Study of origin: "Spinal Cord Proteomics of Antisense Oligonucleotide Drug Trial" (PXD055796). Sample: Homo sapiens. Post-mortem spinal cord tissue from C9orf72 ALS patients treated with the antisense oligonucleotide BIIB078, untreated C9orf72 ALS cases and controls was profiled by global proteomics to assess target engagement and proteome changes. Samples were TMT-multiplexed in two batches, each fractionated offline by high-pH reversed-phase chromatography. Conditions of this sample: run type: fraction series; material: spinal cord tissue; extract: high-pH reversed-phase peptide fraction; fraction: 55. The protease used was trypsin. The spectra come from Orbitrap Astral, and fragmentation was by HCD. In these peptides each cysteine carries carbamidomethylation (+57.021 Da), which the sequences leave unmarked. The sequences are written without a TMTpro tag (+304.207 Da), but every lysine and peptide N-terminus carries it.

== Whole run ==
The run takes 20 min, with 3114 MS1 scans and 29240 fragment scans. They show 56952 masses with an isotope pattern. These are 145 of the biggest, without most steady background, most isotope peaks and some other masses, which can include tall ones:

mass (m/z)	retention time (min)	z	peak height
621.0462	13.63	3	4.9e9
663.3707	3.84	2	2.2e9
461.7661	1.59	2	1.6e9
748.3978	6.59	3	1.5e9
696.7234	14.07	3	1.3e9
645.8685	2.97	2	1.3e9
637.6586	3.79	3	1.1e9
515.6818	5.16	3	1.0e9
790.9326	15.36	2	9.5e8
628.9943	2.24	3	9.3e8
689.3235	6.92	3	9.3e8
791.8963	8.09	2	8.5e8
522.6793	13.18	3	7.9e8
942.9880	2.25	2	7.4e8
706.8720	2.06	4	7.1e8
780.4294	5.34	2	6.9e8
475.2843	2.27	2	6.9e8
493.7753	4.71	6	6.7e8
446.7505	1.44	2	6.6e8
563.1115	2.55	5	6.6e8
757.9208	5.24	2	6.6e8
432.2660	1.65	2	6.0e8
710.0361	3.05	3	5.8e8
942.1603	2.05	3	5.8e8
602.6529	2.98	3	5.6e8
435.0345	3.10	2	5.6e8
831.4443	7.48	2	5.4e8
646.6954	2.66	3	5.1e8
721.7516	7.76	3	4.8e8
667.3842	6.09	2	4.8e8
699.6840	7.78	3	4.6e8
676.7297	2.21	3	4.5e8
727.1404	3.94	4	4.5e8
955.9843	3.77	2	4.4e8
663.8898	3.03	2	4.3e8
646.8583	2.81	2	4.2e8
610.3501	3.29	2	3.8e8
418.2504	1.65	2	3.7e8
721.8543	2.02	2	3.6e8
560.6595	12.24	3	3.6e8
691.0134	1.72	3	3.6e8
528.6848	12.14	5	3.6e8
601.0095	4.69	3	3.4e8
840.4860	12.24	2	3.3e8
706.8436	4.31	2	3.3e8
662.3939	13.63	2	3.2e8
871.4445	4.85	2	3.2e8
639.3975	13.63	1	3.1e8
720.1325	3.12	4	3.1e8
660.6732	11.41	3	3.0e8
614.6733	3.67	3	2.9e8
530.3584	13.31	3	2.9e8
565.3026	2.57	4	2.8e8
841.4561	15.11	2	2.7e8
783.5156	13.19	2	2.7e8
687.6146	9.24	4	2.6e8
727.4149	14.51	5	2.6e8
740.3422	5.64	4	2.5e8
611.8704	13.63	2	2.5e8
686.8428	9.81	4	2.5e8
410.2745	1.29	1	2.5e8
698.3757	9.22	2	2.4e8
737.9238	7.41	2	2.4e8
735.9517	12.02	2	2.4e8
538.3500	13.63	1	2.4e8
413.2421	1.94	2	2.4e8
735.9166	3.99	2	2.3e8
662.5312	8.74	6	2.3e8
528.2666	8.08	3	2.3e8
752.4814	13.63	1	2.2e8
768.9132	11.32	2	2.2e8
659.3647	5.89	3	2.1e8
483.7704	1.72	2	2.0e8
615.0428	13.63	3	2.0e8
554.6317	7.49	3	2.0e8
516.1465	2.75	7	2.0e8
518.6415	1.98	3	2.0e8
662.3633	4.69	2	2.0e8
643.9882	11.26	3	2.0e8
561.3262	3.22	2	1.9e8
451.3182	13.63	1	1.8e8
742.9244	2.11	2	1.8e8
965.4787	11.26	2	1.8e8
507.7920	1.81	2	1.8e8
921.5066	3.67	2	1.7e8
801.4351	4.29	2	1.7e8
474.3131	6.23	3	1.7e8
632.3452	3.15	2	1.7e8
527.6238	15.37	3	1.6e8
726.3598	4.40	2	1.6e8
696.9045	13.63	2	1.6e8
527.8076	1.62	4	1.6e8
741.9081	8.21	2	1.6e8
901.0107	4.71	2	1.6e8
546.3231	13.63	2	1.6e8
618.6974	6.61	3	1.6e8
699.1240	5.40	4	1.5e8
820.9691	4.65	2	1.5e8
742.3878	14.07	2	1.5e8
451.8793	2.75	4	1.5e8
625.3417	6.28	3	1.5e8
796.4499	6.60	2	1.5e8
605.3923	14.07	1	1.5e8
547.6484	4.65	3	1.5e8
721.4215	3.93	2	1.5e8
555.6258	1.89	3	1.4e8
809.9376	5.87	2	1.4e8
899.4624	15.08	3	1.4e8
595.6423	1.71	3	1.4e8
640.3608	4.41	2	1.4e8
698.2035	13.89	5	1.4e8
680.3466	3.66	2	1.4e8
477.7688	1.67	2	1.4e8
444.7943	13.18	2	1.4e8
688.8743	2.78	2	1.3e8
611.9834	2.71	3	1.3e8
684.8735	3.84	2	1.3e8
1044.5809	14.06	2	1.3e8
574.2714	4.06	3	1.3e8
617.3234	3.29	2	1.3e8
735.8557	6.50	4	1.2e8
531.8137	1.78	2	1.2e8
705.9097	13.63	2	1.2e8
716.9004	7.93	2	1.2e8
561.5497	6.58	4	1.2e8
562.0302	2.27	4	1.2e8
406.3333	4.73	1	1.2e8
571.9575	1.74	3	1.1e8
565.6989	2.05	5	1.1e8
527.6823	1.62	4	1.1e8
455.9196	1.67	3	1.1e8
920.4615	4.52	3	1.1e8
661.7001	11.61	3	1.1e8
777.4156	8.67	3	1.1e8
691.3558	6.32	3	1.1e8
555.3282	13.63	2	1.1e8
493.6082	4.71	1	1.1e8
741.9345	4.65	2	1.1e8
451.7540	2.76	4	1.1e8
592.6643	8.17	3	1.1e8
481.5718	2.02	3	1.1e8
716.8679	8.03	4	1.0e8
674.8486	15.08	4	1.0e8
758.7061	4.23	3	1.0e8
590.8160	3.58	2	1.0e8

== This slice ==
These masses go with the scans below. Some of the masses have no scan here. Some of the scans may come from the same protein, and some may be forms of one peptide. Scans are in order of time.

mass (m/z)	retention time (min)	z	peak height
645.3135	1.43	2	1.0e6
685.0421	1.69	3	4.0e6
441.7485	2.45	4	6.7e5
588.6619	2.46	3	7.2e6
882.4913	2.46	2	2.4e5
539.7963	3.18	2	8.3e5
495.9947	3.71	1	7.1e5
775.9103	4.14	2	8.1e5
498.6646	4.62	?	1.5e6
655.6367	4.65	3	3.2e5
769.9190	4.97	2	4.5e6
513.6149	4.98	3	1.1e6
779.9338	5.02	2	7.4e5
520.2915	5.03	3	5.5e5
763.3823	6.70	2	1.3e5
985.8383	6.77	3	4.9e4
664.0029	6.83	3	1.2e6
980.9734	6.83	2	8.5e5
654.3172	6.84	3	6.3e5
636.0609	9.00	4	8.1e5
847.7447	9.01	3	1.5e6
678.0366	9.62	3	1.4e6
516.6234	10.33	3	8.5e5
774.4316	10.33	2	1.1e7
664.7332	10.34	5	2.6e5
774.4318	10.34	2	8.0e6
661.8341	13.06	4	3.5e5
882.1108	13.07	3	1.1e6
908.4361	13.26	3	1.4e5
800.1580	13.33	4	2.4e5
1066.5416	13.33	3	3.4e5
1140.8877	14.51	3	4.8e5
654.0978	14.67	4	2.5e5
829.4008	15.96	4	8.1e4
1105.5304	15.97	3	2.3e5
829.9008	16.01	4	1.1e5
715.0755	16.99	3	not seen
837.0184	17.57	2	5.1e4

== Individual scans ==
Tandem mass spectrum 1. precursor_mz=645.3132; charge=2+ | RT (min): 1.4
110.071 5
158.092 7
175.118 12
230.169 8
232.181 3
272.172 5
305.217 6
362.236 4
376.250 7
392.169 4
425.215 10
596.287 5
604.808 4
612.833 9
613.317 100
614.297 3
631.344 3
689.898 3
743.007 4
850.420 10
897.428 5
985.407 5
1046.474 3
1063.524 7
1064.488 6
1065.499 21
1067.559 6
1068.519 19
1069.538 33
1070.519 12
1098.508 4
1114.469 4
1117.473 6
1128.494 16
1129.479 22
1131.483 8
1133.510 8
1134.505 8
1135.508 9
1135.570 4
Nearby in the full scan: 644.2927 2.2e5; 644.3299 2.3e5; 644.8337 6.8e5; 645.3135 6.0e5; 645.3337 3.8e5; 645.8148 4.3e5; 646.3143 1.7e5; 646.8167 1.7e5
First choice: GSYGNGGAM(ox)R (80%)
From: ADP-ribosylhydrolase ARH3 (ADPRS, Q9NX46), if the peptide is right
Fragment matches: precursor-CH4SO^2 at 613.317, y1 at 175.118, y1-NH3 at 158.092, whole tag at 305.217, b7 at 897.428, b1 at 362.236, y7-CH4SO at 614.297

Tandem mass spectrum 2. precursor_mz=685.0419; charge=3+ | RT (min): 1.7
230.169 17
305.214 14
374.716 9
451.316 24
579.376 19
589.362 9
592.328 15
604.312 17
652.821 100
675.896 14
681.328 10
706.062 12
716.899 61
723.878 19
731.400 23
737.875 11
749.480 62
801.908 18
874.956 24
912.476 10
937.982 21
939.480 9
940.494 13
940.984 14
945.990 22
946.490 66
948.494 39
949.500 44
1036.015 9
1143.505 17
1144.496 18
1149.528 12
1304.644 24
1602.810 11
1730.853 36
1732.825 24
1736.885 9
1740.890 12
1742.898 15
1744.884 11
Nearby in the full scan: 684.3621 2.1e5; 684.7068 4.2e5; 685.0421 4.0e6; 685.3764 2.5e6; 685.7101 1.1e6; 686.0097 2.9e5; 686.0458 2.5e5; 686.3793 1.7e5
First choice: TGERPSQEN(deam)GIQK (98%)
From: Oxysterol-binding protein-related protein 2 (OSBPL2, Q9H1P3)
Fragment matches: b9^2 at 652.821, y4 at 749.480, y1 at 451.316, b9 at 1304.644, y10^2 at 731.400, y2 at 579.376, b12^2 at 801.908, b3 at 592.328, whole tag at 305.214, b12 at 1602.810, b11^2 at 737.875, b10^2 at 681.328, b4^2 at 374.716

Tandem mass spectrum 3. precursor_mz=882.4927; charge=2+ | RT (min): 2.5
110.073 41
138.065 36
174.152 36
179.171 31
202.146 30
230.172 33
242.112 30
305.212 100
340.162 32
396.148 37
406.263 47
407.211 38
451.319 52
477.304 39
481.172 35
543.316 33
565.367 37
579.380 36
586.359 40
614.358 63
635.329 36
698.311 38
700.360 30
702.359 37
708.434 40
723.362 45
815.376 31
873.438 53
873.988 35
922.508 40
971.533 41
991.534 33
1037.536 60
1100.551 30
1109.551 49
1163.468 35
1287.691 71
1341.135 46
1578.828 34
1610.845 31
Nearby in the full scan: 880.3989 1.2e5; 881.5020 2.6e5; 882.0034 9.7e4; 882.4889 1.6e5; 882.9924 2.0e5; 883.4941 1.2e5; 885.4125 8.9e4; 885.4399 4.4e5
First choice: TAHLDEEVNK (99%)
From: C-1-tetrahydrofolate synthase, cytoplasmic (MTHFD1, P11586)
Fragment matches: whole tag at 305.212, y8 at 1287.691, b3 at 614.358, y6 at 1037.536, y1 at 451.319, b1 at 406.263, imm(H) at 110.073, a3 at 586.359, y5 at 922.508, b2 at 477.304, y2 at 565.367, y8-H2O^2 at 635.329, precursor-NH3^2 at 873.988, b7 at 1100.551

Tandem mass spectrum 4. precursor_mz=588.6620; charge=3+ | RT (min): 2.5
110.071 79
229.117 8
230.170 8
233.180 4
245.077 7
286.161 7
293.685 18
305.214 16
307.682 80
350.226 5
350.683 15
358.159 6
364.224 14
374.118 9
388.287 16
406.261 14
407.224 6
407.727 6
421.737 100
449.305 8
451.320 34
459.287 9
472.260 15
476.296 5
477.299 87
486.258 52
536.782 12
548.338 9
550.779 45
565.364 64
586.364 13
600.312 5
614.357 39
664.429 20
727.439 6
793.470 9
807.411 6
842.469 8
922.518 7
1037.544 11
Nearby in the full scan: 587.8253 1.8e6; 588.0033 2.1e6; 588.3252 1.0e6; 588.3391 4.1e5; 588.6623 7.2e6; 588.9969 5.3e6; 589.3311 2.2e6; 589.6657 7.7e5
The same neutral mass as scan 3, at another charge and at about the same time. The peaks in common include that scan's b1, b2, b3, y1, y2, y5 and y6.
First choice: TAHLDEEVNK (99%)
From: C-1-tetrahydrofolate synthase, cytoplasmic (MTHFD1, P11586)
Fragment matches: b5^2 at 421.737, b2 at 477.299, b3^2 at 307.682, imm(H) at 110.071, y2 at 565.364, b6^2 at 486.258, b7^2 at 550.779, b3 at 614.357, y1 at 451.320, y3 at 664.429, whole tag at 305.214, b1 at 406.261, b4^2 at 364.224, a3 at 586.364, y6 at 1037.544, y2-NH3 at 548.338, y4 at 793.470, internal-DEE at 374.118, b2-H2O at 459.287, internal-LD at 229.117, b5 at 842.469, a2 at 449.305, internal-DE at 245.077, y5 at 922.518, b4 at 727.439, internal-LDE at 358.159, b8^2 at 600.312

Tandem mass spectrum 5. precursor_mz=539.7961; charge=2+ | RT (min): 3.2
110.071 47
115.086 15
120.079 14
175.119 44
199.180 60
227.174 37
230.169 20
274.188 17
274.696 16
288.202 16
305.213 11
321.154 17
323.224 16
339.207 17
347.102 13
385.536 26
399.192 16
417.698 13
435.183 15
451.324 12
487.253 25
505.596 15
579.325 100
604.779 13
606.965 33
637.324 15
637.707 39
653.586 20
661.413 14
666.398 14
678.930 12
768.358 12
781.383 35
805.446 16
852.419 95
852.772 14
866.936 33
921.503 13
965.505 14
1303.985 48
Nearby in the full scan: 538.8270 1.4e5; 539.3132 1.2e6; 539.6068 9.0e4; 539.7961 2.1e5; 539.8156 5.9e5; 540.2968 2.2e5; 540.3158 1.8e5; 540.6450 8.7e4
First choice: no confident match

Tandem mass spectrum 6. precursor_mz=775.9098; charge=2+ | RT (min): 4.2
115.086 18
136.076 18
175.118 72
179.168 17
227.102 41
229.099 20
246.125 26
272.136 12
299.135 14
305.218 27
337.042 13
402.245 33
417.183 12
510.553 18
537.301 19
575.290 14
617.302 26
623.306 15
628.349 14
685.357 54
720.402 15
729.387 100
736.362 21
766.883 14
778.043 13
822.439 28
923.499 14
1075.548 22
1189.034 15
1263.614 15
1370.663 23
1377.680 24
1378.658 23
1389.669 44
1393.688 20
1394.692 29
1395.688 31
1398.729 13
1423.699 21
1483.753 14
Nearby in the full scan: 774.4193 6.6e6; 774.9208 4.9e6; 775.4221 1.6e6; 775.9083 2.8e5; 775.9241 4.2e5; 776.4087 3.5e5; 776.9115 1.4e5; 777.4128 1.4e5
First choice: TMVADTPENLR (99%)
From: LIM and SH3 domain protein 1 (LASP1, Q14847)
Fragment matches: y6 at 729.387, y1 at 175.118, y3 at 402.245, b5 at 822.439, b2 at 537.301, b9 at 1263.614, y5 at 628.349, internal-MVAD at 417.183

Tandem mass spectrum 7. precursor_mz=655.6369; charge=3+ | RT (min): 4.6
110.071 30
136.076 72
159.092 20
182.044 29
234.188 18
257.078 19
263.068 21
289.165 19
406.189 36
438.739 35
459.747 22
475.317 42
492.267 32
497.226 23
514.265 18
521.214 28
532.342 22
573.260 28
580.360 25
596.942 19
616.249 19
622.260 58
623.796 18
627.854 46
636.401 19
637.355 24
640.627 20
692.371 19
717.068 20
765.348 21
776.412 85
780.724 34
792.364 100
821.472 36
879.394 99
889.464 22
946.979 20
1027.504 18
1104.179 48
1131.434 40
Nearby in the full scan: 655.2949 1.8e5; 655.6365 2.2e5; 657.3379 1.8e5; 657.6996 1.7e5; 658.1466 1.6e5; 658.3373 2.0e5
First choice: GLGEDM(ox)YSGITDCAR (99%)
From: Mitochondrial glutamate carrier 2 (SLC25A18, Q9H1K4)
Fragment matches: y7 at 792.364, y8 at 879.394, b5 at 776.412, imm(Y) at 136.076, y5 at 622.260, b2 at 475.317, y3 at 406.189, y4 at 521.214, b3 at 532.342, internal-DM(ox) at 263.068

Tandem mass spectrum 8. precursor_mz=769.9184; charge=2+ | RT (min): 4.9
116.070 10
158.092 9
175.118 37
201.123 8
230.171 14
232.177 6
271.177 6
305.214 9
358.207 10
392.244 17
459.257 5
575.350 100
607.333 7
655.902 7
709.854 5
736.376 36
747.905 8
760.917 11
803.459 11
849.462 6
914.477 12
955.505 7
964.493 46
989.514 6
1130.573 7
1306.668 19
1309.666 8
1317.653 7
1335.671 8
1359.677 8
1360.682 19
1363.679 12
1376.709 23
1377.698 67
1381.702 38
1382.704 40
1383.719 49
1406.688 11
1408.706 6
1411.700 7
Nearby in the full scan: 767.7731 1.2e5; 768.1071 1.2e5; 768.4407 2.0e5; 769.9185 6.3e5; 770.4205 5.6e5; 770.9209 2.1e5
First choice: SNTEIDVTSLR (99%)
From: S-adenosylhomocysteine hydrolase-like protein 1 (AHCYL1, O43865)
Fragment matches: y5 at 575.350, b6 at 964.493, y1 at 175.118, b4 at 736.376, b1 at 392.244, y7 at 803.459, precursor-H2O^2 at 760.917, y3-NH3 at 358.207, whole tag at 305.214, y1-NH3 at 158.092, internal-VT at 201.123, b3 at 607.333, y10-NH3 at 1130.573, b5 at 849.462, y2-NH3 at 271.177, y4-NH3 at 459.257

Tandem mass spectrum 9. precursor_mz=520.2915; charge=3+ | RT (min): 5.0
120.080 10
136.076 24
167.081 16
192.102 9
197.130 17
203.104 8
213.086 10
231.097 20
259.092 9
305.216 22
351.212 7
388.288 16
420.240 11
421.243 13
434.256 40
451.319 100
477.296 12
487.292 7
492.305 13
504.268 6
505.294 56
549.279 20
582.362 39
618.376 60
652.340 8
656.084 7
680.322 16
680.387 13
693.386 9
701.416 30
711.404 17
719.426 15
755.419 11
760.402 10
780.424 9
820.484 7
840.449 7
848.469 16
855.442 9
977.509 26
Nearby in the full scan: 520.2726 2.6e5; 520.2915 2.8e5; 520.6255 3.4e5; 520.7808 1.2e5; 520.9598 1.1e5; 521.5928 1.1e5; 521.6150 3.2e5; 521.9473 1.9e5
First choice: EALTEEMK (99%)
From: Protein phosphatase 1 regulatory subunit 21 (PPP1R21, Q6ZMI0)
Fragment matches: y1 at 451.319, b3 at 618.376, b2 at 505.294, b1 at 434.256, y2 at 582.362, b4-H2O at 701.416, b6 at 977.509, whole tag at 305.216, internal-TE at 231.097, y3 at 711.404, b5 at 848.469, b4 at 719.426, a2 at 477.296, internal-TE-H2O at 213.086, y3-H2O at 693.386, internal-EE at 259.092, internal-TE-CO at 203.104, y4 at 840.449

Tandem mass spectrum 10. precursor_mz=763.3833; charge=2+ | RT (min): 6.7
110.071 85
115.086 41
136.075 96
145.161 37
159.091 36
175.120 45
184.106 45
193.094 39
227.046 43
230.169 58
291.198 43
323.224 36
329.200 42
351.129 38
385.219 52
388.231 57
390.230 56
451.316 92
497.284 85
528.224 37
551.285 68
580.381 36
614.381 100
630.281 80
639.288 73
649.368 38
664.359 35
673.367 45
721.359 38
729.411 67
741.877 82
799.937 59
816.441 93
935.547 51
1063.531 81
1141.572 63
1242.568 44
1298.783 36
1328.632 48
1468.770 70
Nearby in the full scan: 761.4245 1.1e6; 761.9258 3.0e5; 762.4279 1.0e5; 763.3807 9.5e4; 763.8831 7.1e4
First choice: no confident match

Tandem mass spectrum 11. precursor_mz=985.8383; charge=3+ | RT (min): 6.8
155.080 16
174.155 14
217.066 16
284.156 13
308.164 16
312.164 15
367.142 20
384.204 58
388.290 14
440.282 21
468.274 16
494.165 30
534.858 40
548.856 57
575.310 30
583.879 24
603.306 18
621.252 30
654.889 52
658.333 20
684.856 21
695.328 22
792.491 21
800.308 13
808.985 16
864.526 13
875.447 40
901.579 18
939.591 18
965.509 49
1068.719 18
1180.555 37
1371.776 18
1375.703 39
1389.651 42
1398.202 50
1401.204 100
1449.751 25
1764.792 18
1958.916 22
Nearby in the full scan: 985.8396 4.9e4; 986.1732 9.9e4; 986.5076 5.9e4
First choice: YKPVPDEEPNSTDVEETLER (90%)
From: Tropomodulin-1 (TMOD1, P28289)
Fragment matches: b4^2 at 548.856, b6^2 at 654.889, y12 at 1389.651, y7 at 875.447, y17 at 1958.916, y12^2 at 695.328, a1 at 440.282, b1 at 468.274

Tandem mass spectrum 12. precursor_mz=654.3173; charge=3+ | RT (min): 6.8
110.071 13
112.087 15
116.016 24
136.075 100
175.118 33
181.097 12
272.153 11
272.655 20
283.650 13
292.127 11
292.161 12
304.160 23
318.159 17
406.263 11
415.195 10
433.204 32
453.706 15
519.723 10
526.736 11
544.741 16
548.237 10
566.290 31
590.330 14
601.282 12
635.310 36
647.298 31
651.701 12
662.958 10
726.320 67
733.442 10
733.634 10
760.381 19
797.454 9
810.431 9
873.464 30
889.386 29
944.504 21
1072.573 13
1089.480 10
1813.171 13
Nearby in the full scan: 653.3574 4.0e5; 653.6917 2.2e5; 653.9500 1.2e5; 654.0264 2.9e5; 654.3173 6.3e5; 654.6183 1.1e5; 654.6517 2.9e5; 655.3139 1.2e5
First choice: TCCYQALLVDEER (99%)
From: Semaphorin-3B (SEMA3B, Q13214)
Fragment matches: imm(Y) at 136.075, b3 at 726.320, y1 at 175.118, y3 at 433.204, b2 at 566.290, y5 at 647.298, y7 at 873.464, b4 at 889.386, y2 at 304.160, y8 at 944.504, y6 at 760.381, imm(R-NH3) at 112.087, y9 at 1072.573, internal-YQ at 292.127, b1 at 406.263, y3-H2O at 415.195, y4 at 548.237

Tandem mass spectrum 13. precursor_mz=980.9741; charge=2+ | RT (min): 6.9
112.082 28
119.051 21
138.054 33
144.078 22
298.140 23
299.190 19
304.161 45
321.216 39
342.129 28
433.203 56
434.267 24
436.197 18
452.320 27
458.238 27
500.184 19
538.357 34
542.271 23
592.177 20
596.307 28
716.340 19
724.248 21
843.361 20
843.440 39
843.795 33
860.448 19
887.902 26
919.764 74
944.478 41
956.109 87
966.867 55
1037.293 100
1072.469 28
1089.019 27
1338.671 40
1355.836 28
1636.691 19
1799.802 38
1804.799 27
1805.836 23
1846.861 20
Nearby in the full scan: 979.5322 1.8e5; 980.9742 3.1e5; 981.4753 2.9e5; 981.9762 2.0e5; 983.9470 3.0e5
First choice: TCCYQALLVDEER (60%)
From: Semaphorin-3B (SEMA3B, Q13214), if the peptide is right
Fragment matches: y3 at 433.203, y2 at 304.161

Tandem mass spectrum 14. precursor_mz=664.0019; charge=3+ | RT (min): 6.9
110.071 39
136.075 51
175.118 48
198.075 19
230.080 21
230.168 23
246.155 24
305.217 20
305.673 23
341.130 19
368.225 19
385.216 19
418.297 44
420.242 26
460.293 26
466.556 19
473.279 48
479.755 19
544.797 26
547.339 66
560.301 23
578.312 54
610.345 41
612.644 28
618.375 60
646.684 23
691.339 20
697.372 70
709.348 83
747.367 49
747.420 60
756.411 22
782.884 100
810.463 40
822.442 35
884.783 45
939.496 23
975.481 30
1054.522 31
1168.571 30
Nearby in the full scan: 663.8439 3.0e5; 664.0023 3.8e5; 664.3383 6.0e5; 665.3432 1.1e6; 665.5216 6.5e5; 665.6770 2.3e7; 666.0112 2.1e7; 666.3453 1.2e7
First choice: DASMLNDELSHINAR (99%)
From: E3 ubiquitin-protein ligase TRAF7 (TRAF7, Q6Q0C0)
Fragment matches: b4 at 709.348, y6 at 697.372, b3 at 578.312, y1 at 175.118, y4 at 473.279, y5 at 610.345, y7 at 810.463, imm(H) at 110.071, b5 at 822.442, y9 at 1054.522, y10 at 1168.571, b1 at 420.242, y2 at 246.155, b3-H2O at 560.301, y5^2 at 305.673, y8 at 939.496, b4-H2O at 691.339

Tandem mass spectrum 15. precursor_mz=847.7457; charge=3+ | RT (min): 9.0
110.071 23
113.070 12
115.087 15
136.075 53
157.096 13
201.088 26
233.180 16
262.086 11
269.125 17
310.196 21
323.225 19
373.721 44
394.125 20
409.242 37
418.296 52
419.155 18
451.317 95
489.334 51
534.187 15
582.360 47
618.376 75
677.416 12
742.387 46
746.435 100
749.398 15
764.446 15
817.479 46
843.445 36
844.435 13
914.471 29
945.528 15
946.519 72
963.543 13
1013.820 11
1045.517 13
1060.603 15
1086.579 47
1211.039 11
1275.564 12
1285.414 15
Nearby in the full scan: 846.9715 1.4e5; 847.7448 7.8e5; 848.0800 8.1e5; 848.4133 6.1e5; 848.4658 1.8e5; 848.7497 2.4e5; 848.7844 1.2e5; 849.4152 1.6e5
First choice: LAEQAER(cit)YDDMATCMK (99%)
From: 14-3-3 protein theta (YWHAQ, P27348)
Fragment matches: b4 at 746.435, y1 at 451.317, b3 at 618.376, b6 at 946.519, imm(Y) at 136.075, b1 at 418.296, b2 at 489.334, y2 at 582.360, b7-NH3 at 1086.579, b5 at 817.479, y3 at 742.387, y4 at 843.445, y5 at 914.471, internal-AE at 201.088, internal-YDD at 394.125, internal-DMAT at 419.155, y6 at 1045.517, y8 at 1275.564, internal-TC at 262.086

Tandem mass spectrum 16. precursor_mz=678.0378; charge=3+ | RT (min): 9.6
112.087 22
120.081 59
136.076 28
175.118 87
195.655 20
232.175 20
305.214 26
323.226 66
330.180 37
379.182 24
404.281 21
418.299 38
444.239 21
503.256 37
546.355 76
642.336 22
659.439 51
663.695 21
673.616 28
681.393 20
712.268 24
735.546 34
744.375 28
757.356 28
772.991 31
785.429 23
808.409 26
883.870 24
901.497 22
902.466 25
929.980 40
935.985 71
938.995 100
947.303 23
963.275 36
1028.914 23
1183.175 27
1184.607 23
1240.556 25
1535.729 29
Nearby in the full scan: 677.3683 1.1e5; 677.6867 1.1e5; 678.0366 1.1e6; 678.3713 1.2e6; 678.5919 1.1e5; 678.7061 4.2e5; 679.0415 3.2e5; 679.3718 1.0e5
First choice: IQLVEEELDRAQER (99%)
From: Tropomyosin alpha-4 chain (TPM4, P67936) (or a close relative)
Fragment matches: y1 at 175.118, b2 at 546.355, b3 at 659.439, b1 at 418.299, y4 at 503.256, y5^2 at 330.180, y6-NH3 at 757.356, whole tag at 305.214, y6-NH3^2 at 379.182, imm(R-NH3) at 112.087, y5-NH3 at 642.336, y7^2 at 444.239

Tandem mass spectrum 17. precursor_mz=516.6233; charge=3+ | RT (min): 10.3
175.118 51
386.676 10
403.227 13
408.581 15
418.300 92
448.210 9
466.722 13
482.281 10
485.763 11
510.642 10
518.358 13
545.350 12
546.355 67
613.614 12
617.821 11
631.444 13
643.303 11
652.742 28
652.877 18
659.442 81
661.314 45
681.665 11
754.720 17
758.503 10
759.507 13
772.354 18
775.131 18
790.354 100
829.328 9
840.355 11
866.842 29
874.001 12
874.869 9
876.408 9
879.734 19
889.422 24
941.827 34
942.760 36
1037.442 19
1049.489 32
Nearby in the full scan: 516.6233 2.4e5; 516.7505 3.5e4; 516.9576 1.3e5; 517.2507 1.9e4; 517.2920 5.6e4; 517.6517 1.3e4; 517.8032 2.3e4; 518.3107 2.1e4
Relative to scan 16, this peptide measures about 484.24 Da lighter. Shared peaks include that scan's b1, b2, b3 and y1.
First choice: IQLVEEELDR (99%)
From: Tropomyosin alpha-4 chain (TPM4, P67936) (or a close relative)
Fragment matches: y6 at 790.354, b1 at 418.300, b3 at 659.442, b2 at 546.355, y1 at 175.118, y5 at 661.314, y7 at 889.422, a3 at 631.444, y3 at 403.227, a2 at 518.358, y5-H2O at 643.303, y6-H2O^2 at 386.676, b4 at 758.503

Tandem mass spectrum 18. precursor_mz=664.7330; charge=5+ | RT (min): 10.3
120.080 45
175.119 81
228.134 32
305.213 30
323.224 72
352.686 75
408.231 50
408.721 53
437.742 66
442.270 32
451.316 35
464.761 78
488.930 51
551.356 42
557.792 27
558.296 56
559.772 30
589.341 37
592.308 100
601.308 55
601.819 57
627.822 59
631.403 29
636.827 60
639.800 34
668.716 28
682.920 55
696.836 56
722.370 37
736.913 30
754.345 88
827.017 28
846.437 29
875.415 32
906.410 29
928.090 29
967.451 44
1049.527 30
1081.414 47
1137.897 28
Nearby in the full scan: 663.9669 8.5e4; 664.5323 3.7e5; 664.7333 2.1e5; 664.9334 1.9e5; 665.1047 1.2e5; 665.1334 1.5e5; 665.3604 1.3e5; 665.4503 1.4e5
First choice: HFPELADSAINAQLDLCEDEDVSIRR as its M+2 isotope (90%)
From: Apoptosis inhibitor 5 (API5, Q9BZZ5)
Fragment matches: b8-H2O^2 at 592.308, y1 at 175.119, b5^2 at 464.761, y7^2 at 437.742, b9^2 at 636.827, b9-H2O^2 at 627.822, b7^2 M+1 at 558.296, b8^2 at 601.308, imm(F) at 120.080, b2 at 589.341, b1 at 442.270, whole tag at 305.213, y9^2 at 559.772, b7^2 at 557.792

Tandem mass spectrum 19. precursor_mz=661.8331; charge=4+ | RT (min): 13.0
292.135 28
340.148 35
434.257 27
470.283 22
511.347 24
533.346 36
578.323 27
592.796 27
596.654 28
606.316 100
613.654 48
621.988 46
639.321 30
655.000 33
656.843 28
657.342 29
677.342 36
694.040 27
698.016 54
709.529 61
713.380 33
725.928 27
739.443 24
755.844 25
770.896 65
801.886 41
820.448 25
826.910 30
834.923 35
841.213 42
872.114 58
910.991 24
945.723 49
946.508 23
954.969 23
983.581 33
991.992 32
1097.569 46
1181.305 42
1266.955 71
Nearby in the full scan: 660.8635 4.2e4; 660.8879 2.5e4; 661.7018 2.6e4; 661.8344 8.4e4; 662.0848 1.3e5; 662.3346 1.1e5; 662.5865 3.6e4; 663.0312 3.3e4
First choice: EENVGLHQTLDQTLNELNCI (90%)
From: Tropomyosin alpha-4 chain (TPM4, P67936)
Fragment matches: b8^2 at 606.316, b11^2 at 770.896, b3 at 677.342, b12^2 at 834.923, b10^2 at 713.380, precursor-H2O^4 at 657.342, b9^2 at 656.843, y2 at 292.135, b1 at 434.257, b6 at 946.508

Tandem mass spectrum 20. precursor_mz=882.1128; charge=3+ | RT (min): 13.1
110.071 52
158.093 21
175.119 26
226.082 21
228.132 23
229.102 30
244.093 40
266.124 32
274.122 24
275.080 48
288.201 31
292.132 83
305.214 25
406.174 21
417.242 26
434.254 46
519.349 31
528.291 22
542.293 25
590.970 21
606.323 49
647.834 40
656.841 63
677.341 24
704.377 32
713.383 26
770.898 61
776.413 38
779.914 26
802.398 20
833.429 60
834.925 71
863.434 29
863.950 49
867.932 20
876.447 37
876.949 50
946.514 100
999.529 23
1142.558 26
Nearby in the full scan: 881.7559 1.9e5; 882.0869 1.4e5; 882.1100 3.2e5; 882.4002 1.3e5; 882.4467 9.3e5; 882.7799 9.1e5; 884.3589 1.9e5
Same neutral mass as scan 19, in a different charge state and at about the same time. Shared peaks include scan 19's b3, b6, b8^2, b9^2, b10^2, b11^2, b12^2 and y2.
First choice: EENVGLHQTLDQTLNELNCI (99%)
From: Tropomyosin alpha-4 chain (TPM4, P67936)
Fragment matches: b6 at 946.514, y2 at 292.132, b12^2 at 834.925, b9^2 at 656.841, b11^2 at 770.898, b5 at 833.429, imm(H) at 110.071, b13-NH3^2 at 876.949, b8^2 at 606.323, internal-NC at 275.080, b1 at 434.254, internal-EN at 244.093, b9-H2O^2 at 647.834, b4 at 776.413, b10-H2O^2 at 704.377, internal-HQ at 266.124, b10^2 at 713.383, whole tag at 305.214, b7^2 at 542.293, y2-H2O at 274.122, b3 at 677.341, internal-LN at 228.132, internal-EN-H2O at 226.082, y3 at 406.174

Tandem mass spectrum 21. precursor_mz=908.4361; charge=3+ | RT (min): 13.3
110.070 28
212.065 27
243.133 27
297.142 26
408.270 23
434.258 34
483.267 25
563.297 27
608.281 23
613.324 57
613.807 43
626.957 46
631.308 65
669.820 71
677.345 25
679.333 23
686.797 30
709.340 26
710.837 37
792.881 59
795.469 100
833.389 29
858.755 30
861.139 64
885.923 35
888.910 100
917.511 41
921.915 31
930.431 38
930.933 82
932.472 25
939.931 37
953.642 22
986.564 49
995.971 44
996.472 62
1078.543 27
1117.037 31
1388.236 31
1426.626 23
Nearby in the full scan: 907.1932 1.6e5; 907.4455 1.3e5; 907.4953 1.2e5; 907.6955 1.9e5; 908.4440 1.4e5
First choice: EENLSM(ox)HQMLDQTLLELNNM (75%) or EENLSMHQM(ox)LDQTLLELNNM (15%)
Too few site-determining ions to place the modification firmly.
From: a variant or close relative of Tropomyosin alpha-4 chain (TPM4, P67936)
Fragment matches (top candidate): b12^2 at 888.910, b13-NH3^2 at 930.933, b14^2 M+1 at 996.472, b14^2 at 995.971, b13-H2O^2 at 930.431, b9^2 at 710.837, b1 at 434.258, b16^2 at 1117.037, imm(H) at 110.070, b2 at 563.297, b3 at 677.345

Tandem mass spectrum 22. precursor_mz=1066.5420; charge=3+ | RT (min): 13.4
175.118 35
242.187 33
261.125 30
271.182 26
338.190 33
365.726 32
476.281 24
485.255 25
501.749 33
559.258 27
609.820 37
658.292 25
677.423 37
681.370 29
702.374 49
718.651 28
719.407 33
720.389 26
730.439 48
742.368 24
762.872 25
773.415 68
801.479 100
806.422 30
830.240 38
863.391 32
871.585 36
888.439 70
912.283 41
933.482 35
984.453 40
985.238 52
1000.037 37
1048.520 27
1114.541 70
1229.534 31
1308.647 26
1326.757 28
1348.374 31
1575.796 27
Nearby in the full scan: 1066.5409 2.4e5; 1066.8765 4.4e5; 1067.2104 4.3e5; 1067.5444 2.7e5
First choice: SLGPAAPIIDSPYGDPIDPEDAPESITR (90%)
From: Cleavage stimulation factor subunit 2 tau variant (CSTF2T, Q9H0L4)
Fragment matches: b6 at 801.479, y10 at 1114.541, y8 at 888.439, y7 at 773.415, y6 at 702.374, b5 at 730.439, y1 at 175.118, b11 at 1326.757, y4 at 476.281

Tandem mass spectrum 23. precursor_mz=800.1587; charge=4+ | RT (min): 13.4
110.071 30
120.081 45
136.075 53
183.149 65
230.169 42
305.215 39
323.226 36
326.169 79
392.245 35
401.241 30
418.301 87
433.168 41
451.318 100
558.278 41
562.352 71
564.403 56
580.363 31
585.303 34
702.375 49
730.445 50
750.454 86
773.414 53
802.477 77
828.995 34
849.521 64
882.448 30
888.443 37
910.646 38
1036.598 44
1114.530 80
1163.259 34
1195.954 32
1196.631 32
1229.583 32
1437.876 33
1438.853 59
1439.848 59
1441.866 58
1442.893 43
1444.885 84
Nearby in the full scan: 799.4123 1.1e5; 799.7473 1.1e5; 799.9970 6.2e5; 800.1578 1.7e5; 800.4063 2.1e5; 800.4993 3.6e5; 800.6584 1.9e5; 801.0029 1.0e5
The same neutral mass as scan 22, at another charge and at about the same time. The peaks in common include scan 22's b5, y6, y7, y8 and y10.
First choice: SLGPAAPIIDSPYGDPIDPEDAPESITR (90%)
From: Cleavage stimulation factor subunit 2 tau variant (CSTF2T, Q9H0L4)
Fragment matches: y10 at 1114.530, internal-DPI at 326.169, b3 at 562.352, y7 at 773.414, imm(Y) at 136.075, b5 at 730.445, y6 at 702.375, whole tag at 305.215, y8 at 888.443, b1 at 392.245, y11 at 1229.583

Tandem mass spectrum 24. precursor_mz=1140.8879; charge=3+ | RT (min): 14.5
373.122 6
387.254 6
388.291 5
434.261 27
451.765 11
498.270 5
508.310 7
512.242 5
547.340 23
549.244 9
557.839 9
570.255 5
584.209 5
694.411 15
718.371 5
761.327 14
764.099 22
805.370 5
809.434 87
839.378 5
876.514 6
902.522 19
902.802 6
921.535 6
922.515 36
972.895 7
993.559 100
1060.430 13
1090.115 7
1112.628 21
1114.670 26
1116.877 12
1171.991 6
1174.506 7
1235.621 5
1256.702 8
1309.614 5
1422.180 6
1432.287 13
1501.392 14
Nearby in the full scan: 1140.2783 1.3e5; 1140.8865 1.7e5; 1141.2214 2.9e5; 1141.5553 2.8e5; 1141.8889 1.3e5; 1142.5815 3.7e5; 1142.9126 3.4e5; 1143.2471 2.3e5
First choice: QQLVELVAEQADLEQTFNPSDPDCVDR (60%)
From: Apoptosis inhibitor 5 (API5, Q9BZZ5), if the peptide is right
Fragment matches: b7 at 1114.670, b5 at 902.522, y6 at 761.327, y9 at 1060.430, y4 at 549.244

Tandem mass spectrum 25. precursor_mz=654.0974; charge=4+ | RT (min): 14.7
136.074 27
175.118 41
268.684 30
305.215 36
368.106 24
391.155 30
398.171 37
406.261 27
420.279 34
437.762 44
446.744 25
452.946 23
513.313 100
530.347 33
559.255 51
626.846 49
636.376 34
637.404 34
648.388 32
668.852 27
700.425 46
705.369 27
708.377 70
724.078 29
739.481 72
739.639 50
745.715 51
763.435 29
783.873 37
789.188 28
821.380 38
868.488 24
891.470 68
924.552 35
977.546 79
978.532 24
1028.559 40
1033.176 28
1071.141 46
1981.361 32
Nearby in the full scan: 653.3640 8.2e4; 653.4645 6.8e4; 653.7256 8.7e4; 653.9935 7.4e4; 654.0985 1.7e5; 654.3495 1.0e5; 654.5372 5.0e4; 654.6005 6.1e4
First choice: TLENELDELDPDNALLPAGLR as its M+1 isotope (90%)
From: Tropomodulin-1 (TMOD1, P28289)
Fragment matches: y5 at 513.313, y7 at 739.481, b5 at 891.470, y1 at 175.118, whole tag at 305.215, b3 at 648.388, b1 at 406.261

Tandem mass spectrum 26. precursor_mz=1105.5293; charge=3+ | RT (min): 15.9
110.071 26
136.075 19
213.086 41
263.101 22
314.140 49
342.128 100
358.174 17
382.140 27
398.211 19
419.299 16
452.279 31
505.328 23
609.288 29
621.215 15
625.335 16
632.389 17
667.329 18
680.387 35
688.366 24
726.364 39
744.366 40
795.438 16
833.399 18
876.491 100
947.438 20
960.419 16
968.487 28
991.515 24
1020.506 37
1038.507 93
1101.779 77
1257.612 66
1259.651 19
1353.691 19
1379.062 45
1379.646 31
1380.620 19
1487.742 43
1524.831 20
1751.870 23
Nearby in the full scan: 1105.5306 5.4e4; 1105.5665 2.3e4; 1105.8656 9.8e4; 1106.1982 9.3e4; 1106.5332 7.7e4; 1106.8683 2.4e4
First choice: FDLDGDAPDEIATYMVEHDFILQAER (90%)
From: Serine/threonine-protein kinase WNK2 (WNK2, Q9Y3S1)
Fragment matches: internal-PDE at 342.128, y7 at 876.491, b7 at 1038.507, y10 at 1257.612, y12 at 1487.742, internal-PD at 213.086, y12^2 at 744.366, b7-H2O at 1020.506, b3 at 680.387, b10 at 1379.646, b1 at 452.279, y16^2 at 968.487, imm(H) at 110.071, y8 at 991.515, y14 at 1751.870, internal-DF at 263.101, imm(Y) at 136.075, y3-NH3 at 358.174

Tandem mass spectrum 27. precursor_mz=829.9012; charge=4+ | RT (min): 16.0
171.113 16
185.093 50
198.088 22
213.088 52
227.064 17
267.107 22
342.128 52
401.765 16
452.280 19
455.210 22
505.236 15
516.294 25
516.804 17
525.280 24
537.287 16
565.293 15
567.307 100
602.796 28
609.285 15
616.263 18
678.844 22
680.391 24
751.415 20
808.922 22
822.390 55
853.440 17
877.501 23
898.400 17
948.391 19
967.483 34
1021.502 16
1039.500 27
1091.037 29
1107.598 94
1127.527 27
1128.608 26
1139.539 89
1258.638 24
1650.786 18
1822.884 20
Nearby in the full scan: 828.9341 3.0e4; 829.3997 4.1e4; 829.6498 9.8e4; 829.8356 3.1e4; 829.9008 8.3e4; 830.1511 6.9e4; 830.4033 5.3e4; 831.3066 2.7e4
First choice: FDLDGDAPDEIATYMVEHDFILQAER as its M+2 isotope (70%)
From: Serine/threonine-protein kinase WNK2 (WNK2, Q9Y3S1), if the peptide is right
Fragment matches: b2 at 567.307, b3 at 680.391, y11^2 at 678.844, y15 at 1822.884, b1 at 452.280, y13 at 1650.786

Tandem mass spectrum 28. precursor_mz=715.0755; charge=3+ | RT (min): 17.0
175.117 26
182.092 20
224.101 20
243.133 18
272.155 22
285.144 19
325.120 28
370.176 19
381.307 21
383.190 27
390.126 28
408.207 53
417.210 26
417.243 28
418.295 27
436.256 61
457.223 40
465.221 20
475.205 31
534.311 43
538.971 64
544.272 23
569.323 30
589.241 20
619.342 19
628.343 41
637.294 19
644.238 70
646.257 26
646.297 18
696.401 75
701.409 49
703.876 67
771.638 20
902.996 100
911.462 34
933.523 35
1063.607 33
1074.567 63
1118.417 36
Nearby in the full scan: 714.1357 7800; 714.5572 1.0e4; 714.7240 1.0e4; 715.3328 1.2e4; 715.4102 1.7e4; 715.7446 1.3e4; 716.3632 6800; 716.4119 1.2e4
First choice: MIFIPSSIAFLTTLER (90%)
From: Estradiol 17-beta-dehydrogenase 11 (HSD17B11, Q8NBQ5)
Fragment matches: b3 at 696.401, b1 at 436.256, y9 at 1063.607, y3 at 417.243, y1 at 175.117, y5 at 619.342

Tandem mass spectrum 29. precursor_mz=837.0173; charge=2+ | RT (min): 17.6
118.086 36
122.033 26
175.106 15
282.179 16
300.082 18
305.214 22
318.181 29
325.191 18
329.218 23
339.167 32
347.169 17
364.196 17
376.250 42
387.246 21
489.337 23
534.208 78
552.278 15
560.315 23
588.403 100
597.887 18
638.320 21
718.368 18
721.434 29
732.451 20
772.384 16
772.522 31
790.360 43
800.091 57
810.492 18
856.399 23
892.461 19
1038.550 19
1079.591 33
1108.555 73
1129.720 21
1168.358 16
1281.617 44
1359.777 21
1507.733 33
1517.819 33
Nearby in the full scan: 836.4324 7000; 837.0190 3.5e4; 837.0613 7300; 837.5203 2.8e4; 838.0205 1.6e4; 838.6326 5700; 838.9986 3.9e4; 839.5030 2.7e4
First choice: ALVIAPLFGIAQGV (99%)
From: Mitochondrial glutamate carrier 2 (SLC25A18, Q9H1K4)
Fragment matches: b3 at 588.403, b1 at 376.250, y1 at 118.086, b5 at 772.522, internal-LFG at 318.181, b2 at 489.337, whole tag at 305.214, b8 at 1129.720, internal-IAP at 282.179, y2 at 175.106

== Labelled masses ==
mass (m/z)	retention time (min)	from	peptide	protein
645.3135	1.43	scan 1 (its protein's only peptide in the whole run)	GSYGNGGAM(ox)R (uncertain)	ADPRS, if the peptide is right (rests on one peptide)
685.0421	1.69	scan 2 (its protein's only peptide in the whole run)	TGERPSQEN(deam)GIQK	OSBPL2 (rests on one peptide)
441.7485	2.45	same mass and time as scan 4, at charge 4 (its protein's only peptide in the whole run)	TAHLDEEVNK	MTHFD1 (rests on one peptide)
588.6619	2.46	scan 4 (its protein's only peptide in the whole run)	TAHLDEEVNK	MTHFD1 (rests on one peptide)
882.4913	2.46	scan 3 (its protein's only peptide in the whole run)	TAHLDEEVNK	MTHFD1 (rests on one peptide)
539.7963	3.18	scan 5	unassigned	-
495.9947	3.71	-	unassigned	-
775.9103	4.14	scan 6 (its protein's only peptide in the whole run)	TMVADTPENLR	LASP1 (rests on one peptide)
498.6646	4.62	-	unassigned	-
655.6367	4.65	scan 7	GLGEDM(ox)YSGITDCAR	SLC25A18
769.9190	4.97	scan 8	SNTEIDVTSLR	AHCYL1
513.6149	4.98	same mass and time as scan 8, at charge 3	SNTEIDVTSLR	AHCYL1
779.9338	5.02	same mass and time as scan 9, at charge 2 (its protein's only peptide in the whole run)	EALTEEMK	PPP1R21 (rests on one peptide)
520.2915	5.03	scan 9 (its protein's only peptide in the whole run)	EALTEEMK	PPP1R21 (rests on one peptide)
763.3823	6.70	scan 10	unassigned	-
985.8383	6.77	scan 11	YKPVPDEEPNSTDVEETLER	TMOD1
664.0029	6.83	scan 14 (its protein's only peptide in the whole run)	DASMLNDELSHINAR	TRAF7 (rests on one peptide)
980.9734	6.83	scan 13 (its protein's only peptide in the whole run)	TCCYQALLVDEER (uncertain)	SEMA3B, if the peptide is right (rests on one peptide)
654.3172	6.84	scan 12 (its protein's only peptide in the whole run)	TCCYQALLVDEER	SEMA3B (rests on one peptide)
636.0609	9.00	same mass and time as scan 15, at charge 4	LAEQAER(cit)YDDMATCMK	YWHAQ
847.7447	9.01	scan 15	LAEQAER(cit)YDDMATCMK	YWHAQ
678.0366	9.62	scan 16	IQLVEEELDRAQER	TPM4 (or a close relative)
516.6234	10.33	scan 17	IQLVEEELDR	TPM4 (or a close relative)
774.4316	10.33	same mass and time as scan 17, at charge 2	IQLVEEELDR	TPM4 (or a close relative)
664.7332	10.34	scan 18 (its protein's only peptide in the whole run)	HFPELADSAINAQLDLCEDEDVSIRR as its M+2 isotope	API5 (rests on one peptide)
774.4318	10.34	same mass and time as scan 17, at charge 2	IQLVEEELDR	TPM4 (or a close relative)
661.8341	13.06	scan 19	EENVGLHQTLDQTLNELNCI	TPM4
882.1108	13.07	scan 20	EENVGLHQTLDQTLNELNCI	TPM4
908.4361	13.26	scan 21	EENLSM(ox)HQMLDQTLLELNNM (site uncertain)	a variant or close relative of TPM4
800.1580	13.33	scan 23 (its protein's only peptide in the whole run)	SLGPAAPIIDSPYGDPIDPEDAPESITR	CSTF2T (rests on one peptide)
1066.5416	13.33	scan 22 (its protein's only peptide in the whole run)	SLGPAAPIIDSPYGDPIDPEDAPESITR	CSTF2T (rests on one peptide)
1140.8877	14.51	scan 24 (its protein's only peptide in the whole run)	QQLVELVAEQADLEQTFNPSDPDCVDR (uncertain)	API5, if the peptide is right (rests on one peptide)
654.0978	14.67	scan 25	TLENELDELDPDNALLPAGLR as its M+1 isotope	TMOD1
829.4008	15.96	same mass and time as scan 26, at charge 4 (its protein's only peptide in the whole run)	FDLDGDAPDEIATYMVEHDFILQAER	WNK2 (rests on one peptide)
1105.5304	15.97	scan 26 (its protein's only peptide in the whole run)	FDLDGDAPDEIATYMVEHDFILQAER	WNK2 (rests on one peptide)
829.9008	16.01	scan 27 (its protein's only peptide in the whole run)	FDLDGDAPDEIATYMVEHDFILQAER as its M+2 isotope (uncertain)	WNK2, if the peptide is right (rests on one peptide)
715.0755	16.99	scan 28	MIFIPSSIAFLTTLER	HSD17B11
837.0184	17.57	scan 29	ALVIAPLFGIAQGV	SLC25A18

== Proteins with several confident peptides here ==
- Scans 7 and 29: 2 peptides of Mitochondrial glutamate carrier 2 (SLC25A18, Q9H1K4). These scans cover residues 255-269 and 288-301 of its 315 residues.
- Scans 11 and 25: 2 peptides of Tropomodulin-1 (TMOD1, P28289). These scans cover residues 29-49 and 170-189 of its 359 residues.
- Scans 16, 17, 19, 20 and 21: 4 peptides of Tropomyosin alpha-4 chain (TPM4, P67936) or of its close relatives.